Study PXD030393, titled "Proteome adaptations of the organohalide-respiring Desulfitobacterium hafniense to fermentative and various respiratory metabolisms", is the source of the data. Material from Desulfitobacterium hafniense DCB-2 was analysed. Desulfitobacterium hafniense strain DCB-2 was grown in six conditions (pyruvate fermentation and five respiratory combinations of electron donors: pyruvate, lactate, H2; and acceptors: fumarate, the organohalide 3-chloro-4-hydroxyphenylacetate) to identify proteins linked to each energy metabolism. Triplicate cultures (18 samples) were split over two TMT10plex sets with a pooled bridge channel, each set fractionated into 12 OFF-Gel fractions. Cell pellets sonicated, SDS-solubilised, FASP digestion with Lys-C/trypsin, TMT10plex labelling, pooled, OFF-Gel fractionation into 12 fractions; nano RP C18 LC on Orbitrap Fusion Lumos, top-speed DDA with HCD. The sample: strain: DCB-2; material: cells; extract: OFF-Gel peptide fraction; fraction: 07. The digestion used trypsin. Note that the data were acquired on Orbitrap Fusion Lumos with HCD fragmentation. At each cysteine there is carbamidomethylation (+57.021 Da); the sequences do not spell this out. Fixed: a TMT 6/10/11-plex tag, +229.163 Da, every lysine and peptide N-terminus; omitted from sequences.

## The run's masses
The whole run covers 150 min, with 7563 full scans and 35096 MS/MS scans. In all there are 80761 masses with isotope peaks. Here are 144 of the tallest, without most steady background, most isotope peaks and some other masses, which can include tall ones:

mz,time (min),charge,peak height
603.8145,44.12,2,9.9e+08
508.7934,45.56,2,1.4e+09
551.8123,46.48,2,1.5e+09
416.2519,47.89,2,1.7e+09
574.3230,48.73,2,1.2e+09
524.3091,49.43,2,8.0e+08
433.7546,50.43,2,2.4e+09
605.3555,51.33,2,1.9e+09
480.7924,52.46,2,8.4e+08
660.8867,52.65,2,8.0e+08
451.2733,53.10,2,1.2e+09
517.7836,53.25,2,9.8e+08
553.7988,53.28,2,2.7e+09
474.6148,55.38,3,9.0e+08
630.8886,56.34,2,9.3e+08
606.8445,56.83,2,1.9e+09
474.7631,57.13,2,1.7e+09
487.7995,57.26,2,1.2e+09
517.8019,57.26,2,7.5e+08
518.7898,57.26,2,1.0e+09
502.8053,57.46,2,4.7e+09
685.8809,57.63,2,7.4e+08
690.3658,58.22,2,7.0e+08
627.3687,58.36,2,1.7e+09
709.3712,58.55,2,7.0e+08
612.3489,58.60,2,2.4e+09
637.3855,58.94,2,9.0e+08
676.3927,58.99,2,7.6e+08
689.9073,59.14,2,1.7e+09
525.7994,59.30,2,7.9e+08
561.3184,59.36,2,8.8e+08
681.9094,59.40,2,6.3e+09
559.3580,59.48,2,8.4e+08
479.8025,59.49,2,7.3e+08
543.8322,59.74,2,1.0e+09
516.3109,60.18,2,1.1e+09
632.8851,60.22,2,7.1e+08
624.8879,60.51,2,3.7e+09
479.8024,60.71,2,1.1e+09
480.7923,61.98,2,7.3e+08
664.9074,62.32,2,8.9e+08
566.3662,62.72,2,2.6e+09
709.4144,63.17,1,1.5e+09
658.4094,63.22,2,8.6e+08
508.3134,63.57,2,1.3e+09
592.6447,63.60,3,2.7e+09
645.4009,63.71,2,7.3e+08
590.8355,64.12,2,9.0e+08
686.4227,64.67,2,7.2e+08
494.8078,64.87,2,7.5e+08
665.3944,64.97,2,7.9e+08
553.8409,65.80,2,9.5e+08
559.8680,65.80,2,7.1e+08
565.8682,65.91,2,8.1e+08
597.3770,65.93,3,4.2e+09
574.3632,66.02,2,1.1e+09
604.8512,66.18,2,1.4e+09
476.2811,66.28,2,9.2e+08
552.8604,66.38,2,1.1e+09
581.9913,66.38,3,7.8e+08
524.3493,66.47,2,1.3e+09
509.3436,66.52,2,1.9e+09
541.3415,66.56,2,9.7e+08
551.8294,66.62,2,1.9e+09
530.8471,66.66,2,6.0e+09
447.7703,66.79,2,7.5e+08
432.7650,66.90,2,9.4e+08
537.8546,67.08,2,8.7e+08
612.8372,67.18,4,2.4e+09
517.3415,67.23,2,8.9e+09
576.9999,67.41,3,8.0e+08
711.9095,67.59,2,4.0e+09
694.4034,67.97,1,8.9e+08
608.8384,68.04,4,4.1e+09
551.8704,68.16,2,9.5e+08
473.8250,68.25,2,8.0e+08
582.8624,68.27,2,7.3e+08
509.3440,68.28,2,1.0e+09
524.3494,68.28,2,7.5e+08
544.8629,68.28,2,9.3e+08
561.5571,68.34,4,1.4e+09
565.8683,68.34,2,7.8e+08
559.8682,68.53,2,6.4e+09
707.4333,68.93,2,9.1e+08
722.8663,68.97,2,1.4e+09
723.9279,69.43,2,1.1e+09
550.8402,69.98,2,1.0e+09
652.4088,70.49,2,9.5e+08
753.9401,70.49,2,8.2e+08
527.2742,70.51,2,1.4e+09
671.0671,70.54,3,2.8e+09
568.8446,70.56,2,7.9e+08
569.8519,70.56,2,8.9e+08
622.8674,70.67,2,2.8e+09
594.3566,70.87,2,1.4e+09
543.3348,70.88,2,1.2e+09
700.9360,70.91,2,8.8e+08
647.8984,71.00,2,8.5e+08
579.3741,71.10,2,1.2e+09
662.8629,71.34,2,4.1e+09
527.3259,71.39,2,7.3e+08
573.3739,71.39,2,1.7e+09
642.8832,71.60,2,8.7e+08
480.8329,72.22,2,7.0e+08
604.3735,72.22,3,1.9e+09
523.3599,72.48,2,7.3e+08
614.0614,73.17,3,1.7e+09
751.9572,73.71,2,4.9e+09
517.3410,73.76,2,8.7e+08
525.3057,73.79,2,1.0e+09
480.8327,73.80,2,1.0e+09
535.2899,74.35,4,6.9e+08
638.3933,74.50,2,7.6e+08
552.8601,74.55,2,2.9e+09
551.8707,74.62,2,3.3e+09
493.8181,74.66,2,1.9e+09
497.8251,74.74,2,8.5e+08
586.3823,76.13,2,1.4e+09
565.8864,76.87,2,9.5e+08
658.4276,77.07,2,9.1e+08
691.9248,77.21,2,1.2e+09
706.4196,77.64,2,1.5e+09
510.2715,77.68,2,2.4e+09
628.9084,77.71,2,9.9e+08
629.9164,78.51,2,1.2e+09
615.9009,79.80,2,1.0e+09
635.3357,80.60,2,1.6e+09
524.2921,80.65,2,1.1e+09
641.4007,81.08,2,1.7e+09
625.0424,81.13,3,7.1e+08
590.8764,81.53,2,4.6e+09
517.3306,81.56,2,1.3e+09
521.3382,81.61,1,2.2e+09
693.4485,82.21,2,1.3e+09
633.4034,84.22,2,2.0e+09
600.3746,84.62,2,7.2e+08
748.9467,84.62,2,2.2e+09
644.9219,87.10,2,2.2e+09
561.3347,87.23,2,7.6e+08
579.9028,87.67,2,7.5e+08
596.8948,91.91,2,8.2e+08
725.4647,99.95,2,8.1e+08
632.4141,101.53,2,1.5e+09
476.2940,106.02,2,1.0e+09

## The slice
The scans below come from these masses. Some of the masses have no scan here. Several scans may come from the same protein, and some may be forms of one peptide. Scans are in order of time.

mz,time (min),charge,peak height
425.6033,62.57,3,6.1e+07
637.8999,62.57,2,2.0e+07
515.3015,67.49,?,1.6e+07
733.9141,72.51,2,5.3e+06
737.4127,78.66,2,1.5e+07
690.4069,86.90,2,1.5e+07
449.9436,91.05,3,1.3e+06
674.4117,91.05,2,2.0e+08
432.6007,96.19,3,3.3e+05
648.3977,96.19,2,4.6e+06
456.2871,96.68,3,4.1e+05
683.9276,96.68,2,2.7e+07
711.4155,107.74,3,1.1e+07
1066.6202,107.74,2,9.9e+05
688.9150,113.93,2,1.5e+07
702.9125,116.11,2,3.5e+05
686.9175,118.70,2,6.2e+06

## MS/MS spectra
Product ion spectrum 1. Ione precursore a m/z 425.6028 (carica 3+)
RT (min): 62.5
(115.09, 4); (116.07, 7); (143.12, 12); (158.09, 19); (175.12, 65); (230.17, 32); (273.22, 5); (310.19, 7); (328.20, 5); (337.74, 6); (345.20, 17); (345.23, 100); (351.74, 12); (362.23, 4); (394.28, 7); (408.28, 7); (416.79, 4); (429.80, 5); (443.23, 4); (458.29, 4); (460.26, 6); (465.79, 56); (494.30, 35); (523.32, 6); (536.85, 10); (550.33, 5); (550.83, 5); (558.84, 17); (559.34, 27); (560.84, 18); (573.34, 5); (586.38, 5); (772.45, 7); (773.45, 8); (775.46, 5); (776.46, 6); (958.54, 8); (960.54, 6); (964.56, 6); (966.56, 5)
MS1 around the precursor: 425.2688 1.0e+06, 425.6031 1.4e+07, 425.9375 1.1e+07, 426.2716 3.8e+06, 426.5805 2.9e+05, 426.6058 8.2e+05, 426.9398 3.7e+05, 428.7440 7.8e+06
Peptide call: DKLDGIR
Posterior probability: 0.99
Source protein: Uncharacterized protein (Dhaf_0837, B8FX14)
Peak identities:
175.12 y1
345.23 y3
460.26 y4
573.34 y5
345.20 b1
351.74 b2^2
408.28 b3^2
465.79 b4^2
494.30 b5^2
158.09 y1-NH3
328.20 y3-NH3
443.23 y4-NH3
586.38 internal KLD
230.17 cleaved tag

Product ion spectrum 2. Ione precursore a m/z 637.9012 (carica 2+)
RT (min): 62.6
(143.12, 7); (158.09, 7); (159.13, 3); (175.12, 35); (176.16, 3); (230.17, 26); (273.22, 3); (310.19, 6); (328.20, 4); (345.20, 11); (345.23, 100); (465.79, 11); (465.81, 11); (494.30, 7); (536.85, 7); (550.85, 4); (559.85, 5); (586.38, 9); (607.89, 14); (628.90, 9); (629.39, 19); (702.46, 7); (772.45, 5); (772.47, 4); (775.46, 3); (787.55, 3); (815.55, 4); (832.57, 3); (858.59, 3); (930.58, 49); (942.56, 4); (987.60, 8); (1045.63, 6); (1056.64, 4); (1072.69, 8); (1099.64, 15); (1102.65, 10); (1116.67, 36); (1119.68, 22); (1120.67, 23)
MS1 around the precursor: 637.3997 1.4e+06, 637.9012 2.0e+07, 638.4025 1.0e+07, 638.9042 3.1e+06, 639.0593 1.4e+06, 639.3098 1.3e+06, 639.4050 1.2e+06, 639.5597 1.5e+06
The same neutral mass as scan 1, at another charge and at about the same time. The peaks in common include scan 1's b1, b4^2, b5^2, y1 and y3.
Peptide call: DKLDGIR
Posterior probability: 0.99
Source protein: Uncharacterized protein (Dhaf_0837, B8FX14)
Peak identities:
175.12 y1
345.23 y3
465.81 y6^2
345.20 b1
702.46 b2
815.55 b3
930.58 b4
465.79 b4^2
987.60 b5
494.30 b5^2
550.85 b6^2
158.09 y1-NH3
328.20 y3-NH3
787.55 a3
628.90 prec-H2O^2
629.39 prec-NH3^2
586.38 internal KLD
230.17 cleaved tag

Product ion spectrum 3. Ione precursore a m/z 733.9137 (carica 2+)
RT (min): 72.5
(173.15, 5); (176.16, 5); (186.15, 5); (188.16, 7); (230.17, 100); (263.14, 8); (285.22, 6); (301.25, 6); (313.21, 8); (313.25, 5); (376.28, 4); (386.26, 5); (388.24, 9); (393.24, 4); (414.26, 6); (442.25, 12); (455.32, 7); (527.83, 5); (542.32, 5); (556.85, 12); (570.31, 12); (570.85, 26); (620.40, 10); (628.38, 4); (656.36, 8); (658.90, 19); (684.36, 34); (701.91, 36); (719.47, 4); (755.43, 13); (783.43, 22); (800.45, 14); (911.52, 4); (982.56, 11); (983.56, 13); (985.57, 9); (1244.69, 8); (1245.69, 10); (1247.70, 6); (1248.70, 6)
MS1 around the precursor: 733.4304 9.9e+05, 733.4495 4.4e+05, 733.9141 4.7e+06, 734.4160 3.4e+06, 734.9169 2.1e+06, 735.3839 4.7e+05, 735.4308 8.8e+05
Peptide call: M[+15.9949]EQNVKPF
Posterior probability: 0.45
Source protein: Uncharacterized protein (Dhaf_0837, B8FX14), if the peptide is right
Peak identities:
263.14 y2
620.40 y3
719.47 y4
230.17 cleaved tag

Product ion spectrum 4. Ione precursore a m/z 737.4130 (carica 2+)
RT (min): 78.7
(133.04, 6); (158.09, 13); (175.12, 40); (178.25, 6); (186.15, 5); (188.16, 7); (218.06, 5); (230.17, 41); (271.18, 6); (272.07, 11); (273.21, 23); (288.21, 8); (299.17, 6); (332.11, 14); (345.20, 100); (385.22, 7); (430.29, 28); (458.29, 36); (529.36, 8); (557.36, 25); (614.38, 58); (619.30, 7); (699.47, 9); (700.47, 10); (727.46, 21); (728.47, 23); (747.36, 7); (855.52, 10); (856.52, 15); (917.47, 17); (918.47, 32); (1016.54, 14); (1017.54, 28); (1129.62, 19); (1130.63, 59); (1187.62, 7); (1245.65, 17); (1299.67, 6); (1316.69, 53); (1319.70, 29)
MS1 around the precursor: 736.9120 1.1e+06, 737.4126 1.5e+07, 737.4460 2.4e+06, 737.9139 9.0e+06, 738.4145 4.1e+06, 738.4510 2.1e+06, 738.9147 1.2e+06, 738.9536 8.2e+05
Peptide call: DIVGIQCGNLR
Posterior probability: 0.99
Source protein: Uncharacterized protein (Dhaf_0837, B8FX14)
Peak identities:
175.12 y1
288.21 y2
619.30 y5
747.36 y6
917.47 y8
1016.54 y9
1129.62 y10
345.20 b1
458.29 b2
557.36 b3
614.38 b4
727.46 b5
855.52 b6
158.09 y1-NH3
271.18 y2-NH3
385.22 y3-NH3
430.29 a2
529.36 a3
699.47 a5
218.06 internal CG
299.17 internal GIQ
332.11 internal CGN
133.04 imm C(cam)
230.17 cleaved tag

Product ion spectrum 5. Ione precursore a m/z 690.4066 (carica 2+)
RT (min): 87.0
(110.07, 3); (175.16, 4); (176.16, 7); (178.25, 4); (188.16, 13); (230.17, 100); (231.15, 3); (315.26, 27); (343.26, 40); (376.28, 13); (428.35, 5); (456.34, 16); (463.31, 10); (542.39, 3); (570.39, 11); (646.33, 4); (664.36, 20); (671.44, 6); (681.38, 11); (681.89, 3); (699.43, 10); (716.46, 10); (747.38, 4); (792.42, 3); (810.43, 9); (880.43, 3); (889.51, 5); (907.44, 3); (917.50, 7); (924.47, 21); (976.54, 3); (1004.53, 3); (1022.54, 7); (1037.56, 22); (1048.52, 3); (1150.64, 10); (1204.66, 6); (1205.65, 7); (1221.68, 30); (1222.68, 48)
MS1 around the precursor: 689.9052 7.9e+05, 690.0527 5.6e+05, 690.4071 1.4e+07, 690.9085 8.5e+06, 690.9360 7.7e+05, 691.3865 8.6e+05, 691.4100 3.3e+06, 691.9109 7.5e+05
Peptide call: LLNEW[+31.9898]SK
Posterior probability: 0.90
Source protein: Trigger factor domain protein (Dhaf_0732, B8FW10)
Peak identities:
376.28 y1
463.31 y2
681.38 y3
810.43 y4
924.47 y5
1037.56 y6
343.26 b1
456.34 b2
570.39 b3
699.43 b4
917.50 b5
1004.53 b6
664.36 y3-NH3
792.42 y4-H2O
907.44 y5-NH3
315.26 a1
428.35 a2
542.39 a3
671.44 a4
889.51 a5
976.54 a6
681.89 prec-NH3^2
230.17 cleaved tag

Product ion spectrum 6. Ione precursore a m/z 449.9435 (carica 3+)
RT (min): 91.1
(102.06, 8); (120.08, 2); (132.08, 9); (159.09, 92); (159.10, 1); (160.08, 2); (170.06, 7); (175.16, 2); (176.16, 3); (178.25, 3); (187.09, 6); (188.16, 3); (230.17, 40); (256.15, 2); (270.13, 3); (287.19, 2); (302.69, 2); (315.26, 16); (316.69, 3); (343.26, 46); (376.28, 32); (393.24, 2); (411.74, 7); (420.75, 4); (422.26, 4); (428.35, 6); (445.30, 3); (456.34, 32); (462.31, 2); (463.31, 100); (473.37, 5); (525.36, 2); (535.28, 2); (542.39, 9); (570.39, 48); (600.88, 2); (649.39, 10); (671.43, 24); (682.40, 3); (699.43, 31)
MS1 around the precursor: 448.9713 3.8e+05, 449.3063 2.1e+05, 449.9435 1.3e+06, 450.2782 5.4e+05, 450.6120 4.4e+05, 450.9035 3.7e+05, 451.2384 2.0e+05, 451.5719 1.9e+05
Compared with scan 5, this peptide measures about 31.99 Da lighter. Shared peaks include scan 5's b1, b2, b3, b4, y1 and y2. Shifted by that mass: that scan's y3 to 649.39.
Peptide call: LLNEWSK
Posterior probability: 0.99
Source protein: Trigger factor domain protein (Dhaf_0732, B8FW10)
Peak identities:
376.28 y1
463.31 y2
649.39 y3
343.26 b1
456.34 b2
570.39 b3
699.43 b4
445.30 y2-H2O
316.69 y3-NH3^2
682.40 b4-NH3
315.26 a1
428.35 a2
542.39 a3
671.43 a4
102.06 imm E
159.09 imm W
230.17 cleaved tag

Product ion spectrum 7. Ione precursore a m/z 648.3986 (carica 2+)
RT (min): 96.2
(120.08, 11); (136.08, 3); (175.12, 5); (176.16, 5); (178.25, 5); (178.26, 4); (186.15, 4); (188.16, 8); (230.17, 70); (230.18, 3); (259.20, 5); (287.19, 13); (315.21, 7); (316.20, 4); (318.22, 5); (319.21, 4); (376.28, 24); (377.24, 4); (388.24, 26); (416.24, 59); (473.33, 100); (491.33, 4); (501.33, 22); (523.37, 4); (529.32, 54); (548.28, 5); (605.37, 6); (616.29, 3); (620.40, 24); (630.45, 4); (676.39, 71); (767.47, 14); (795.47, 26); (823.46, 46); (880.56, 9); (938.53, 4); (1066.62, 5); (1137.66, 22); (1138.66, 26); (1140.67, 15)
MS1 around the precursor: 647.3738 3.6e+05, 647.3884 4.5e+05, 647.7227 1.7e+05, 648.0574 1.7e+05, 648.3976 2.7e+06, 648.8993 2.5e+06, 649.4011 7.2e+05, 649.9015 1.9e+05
Peptide call: GELFFPK
Posterior probability: 0.99
Source protein: CRISPR-associated exonuclease Cas4 (Dhaf_3932, B8FSF9)
Peak identities:
376.28 y1
473.33 y2
620.40 y3
767.47 y4
880.56 y5
287.19 b1
416.24 b2
529.32 b3
676.39 b4
823.46 b5
259.20 a1
388.24 a2
501.33 a3
795.47 a5
120.08 imm F
230.17 cleaved tag

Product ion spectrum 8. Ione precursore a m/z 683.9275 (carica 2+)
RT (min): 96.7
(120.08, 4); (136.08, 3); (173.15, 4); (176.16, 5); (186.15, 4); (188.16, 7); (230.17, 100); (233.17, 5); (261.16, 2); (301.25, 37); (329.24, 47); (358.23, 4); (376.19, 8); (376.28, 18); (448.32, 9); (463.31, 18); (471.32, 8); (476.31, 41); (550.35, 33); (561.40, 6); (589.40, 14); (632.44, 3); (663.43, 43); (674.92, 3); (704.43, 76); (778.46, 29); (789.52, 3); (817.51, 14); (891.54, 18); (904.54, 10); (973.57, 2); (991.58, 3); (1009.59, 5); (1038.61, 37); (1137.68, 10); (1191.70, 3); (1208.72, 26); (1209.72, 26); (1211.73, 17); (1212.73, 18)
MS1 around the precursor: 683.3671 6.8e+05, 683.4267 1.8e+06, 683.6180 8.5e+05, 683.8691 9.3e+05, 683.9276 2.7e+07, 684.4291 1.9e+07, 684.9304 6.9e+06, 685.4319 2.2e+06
Peptide call: VFIDISSK
Posterior probability: 0.99
Source protein: Uncharacterized protein (Dhaf_0837, B8FX14)
Peak identities:
376.28 y1
463.31 y2
550.35 y3
663.43 y4
778.46 y5
891.54 y6
1038.61 y7
329.24 b1
476.31 b2
589.40 b3
704.43 b4
817.51 b5
904.54 b6
991.58 b7
973.57 b7-H2O
301.25 a1
448.32 a2
561.40 a3
789.52 a5
674.92 prec-H2O^2
233.17 internal FI-CO
261.16 internal FI
376.19 internal FID
120.08 imm F
230.17 cleaved tag

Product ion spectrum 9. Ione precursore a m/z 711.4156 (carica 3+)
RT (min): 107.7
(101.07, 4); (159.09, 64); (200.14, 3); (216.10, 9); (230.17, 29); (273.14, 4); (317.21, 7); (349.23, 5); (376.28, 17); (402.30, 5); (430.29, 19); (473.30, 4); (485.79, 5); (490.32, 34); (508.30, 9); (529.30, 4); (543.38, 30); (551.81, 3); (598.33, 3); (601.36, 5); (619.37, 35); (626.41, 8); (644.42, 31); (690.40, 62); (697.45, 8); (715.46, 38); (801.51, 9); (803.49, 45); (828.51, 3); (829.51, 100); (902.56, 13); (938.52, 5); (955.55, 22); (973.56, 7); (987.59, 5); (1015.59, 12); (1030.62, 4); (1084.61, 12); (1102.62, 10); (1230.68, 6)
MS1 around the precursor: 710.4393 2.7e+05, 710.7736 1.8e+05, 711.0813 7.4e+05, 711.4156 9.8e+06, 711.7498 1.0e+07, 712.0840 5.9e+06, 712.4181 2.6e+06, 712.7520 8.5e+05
Peptide call: SIITANWSQVIAENK
Posterior probability: 0.99
Source protein: Trigger factor domain protein (Dhaf_0732, B8FW10)
Peak identities:
376.28 y1
490.32 y2
619.37 y3
690.40 y4
803.49 y5
902.56 y6
1030.62 y7
317.21 b1
430.29 b2
543.38 b3
644.42 b4
715.46 b5
829.51 b6
1015.59 b7
1102.62 b8
1230.68 b9
473.30 y2-NH3
601.36 y3-H2O
626.41 b4-H2O
697.45 b5-H2O
1084.61 b8-H2O
402.30 a2
801.51 a6
987.59 a7
216.10 internal SQ
101.07 imm Q
159.09 imm W
230.17 cleaved tag

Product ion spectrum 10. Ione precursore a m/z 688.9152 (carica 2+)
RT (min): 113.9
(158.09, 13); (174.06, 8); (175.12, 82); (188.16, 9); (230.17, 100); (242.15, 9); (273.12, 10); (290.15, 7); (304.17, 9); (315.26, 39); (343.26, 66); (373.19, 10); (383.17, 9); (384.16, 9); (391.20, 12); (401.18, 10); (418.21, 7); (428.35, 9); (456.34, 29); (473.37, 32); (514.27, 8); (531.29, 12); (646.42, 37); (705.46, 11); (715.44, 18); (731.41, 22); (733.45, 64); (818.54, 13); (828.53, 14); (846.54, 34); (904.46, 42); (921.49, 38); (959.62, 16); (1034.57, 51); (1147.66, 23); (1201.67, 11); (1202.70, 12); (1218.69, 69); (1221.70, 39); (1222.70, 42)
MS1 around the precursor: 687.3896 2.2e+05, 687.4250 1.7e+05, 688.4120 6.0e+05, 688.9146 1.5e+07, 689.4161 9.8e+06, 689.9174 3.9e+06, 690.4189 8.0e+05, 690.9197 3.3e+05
Peptide call: LIW[+3.9949]SILQDR
Posterior probability: 0.90
Source protein: Uncharacterized protein (Dhaf_0837, B8FX14)
Peak identities:
175.12 y1
290.15 y2
418.21 y3
531.29 y4
731.41 y6
921.49 y7
1034.57 y8
343.26 b1
456.34 b2
646.42 b3
733.45 b4
846.54 b5
959.62 b6
1202.70 b8
158.09 y1-NH3
273.12 y2-NH3
401.18 y3-NH3
514.27 y4-NH3
904.46 y7-NH3
715.44 b4-H2O
828.53 b5-H2O
315.26 a1
428.35 a2
705.46 a4
818.54 a5
242.15 internal LQ
304.17 internal IW[+3.9949]
373.19 internal IW[+3.9949]S-H2O
391.20 internal IW[+3.9949]S
230.17 cleaved tag

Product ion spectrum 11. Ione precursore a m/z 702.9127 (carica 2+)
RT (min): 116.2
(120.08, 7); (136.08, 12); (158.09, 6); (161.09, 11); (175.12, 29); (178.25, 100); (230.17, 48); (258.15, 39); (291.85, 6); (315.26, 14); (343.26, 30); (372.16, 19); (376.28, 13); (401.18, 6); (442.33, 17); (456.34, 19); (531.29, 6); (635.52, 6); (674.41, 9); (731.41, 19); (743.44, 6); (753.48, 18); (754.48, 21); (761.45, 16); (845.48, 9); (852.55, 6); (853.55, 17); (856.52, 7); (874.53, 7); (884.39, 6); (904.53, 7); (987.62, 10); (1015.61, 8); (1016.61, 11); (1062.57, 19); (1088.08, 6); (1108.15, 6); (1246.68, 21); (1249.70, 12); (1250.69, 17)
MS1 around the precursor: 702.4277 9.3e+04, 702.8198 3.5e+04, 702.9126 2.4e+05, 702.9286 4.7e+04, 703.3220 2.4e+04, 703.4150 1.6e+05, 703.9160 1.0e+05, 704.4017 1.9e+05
Relative to scan 10, the neutral mass is about 27.99 Da heavier. The peaks in common include that scan's b1, b2, y1, y4 and y6. Shifted by that mass: that scan's b3 to 674.41, b4 to 761.45, b5 to 874.53, b6 to 987.62, y8 to 1062.57.
Peptide call: LIW[+31.9898]SILQDR
Posterior probability: 0.90
Source protein: Uncharacterized protein (Dhaf_0837, B8FX14)
Peak identities:
175.12 y1
531.29 y4
731.41 y6
1062.57 y8
343.26 b1
456.34 b2
674.41 b3
761.45 b4
874.53 b5
987.62 b6
158.09 y1-NH3
401.18 y3-NH3
743.44 b4-H2O
856.52 b5-H2O
315.26 a1
230.17 cleaved tag

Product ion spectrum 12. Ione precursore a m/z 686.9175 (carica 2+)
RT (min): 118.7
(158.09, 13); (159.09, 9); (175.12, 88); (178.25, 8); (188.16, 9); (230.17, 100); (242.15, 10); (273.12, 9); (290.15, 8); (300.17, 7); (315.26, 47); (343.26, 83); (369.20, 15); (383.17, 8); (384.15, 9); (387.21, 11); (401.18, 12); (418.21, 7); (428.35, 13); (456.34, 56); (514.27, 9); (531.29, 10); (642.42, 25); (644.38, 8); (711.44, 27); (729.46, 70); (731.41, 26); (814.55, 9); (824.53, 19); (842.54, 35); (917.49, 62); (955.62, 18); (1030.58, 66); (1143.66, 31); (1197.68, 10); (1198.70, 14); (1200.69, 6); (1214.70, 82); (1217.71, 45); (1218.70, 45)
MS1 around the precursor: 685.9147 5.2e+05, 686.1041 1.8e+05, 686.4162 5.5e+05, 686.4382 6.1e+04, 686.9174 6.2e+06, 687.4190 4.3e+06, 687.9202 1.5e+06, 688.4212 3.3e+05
Against scan 10, this peptide measures about 4.00 Da lighter. The peaks in common include scan 10's b1, b2, y1, y2, y3, y4 and y6. Moved by the same mass: that scan's b3 to 642.42, b4 to 729.46, b5 to 842.54, b6 to 955.62, b8 to 1198.70.
Peptide call: LIWSILQDR
Posterior probability: 0.99
Source protein: Uncharacterized protein (Dhaf_0837, B8FX14)
Peak identities:
175.12 y1
290.15 y2
418.21 y3
531.29 y4
644.38 y5
731.41 y6
917.49 y7
1030.58 y8
343.26 b1
456.34 b2
642.42 b3
729.46 b4
842.54 b5
955.62 b6
1198.70 b8
158.09 y1-NH3
273.12 y2-NH3
401.18 y3-NH3
514.27 y4-NH3
711.44 b4-H2O
824.53 b5-H2O
315.26 a1
428.35 a2
814.55 a5
242.15 internal LQ
300.17 internal IW
369.20 internal IWS-H2O
387.21 internal IWS
159.09 imm W
230.17 cleaved tag

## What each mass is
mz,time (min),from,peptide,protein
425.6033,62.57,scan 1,DKLDGIR,Uncharacterized protein (B8FX14)
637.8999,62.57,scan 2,DKLDGIR,Uncharacterized protein (B8FX14)
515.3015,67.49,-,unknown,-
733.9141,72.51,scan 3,M[+15.9949]EQNVKPF (only a guess),"Uncharacterized protein (B8FX14), if the peptide is right"
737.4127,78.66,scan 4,DIVGIQCGNLR,Uncharacterized protein (B8FX14)
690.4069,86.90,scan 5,LLNEW[+31.9898]SK,Trigger factor domain protein (B8FW10)
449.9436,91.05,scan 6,LLNEWSK,Trigger factor domain protein (B8FW10)
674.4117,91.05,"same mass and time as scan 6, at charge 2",LLNEWSK,Trigger factor domain protein (B8FW10)
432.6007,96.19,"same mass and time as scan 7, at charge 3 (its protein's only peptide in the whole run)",GELFFPK,CRISPR-associated exonuclease Cas4 (B8FSF9) (rests on one peptide)
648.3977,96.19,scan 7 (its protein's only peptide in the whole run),GELFFPK,CRISPR-associated exonuclease Cas4 (B8FSF9) (rests on one peptide)
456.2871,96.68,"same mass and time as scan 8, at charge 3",VFIDISSK,Uncharacterized protein (B8FX14)
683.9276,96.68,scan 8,VFIDISSK,Uncharacterized protein (B8FX14)
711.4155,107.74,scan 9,SIITANWSQVIAENK,Trigger factor domain protein (B8FW10)
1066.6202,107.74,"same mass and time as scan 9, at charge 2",SIITANWSQVIAENK,Trigger factor domain protein (B8FW10)
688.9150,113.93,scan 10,LIW[+3.9949]SILQDR,Uncharacterized protein (B8FX14)
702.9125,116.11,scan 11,LIW[+31.9898]SILQDR,Uncharacterized protein (B8FX14)
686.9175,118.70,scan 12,LIWSILQDR,Uncharacterized protein (B8FX14)

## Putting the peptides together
- Scans 1, 2, 4, 8, 10, 11 and 12: 4 peptides of Uncharacterized protein (Dhaf_0837, B8FX14). These scans cover residues 29-37, 121-128 and 195-212 of its 234 residues. Scan 3 may belong here too.
- Scans 5, 6 and 9: 2 peptides of Trigger factor domain protein (Dhaf_0732, B8FW10). These scans cover residues 36-42 and 161-175 of its 311 residues.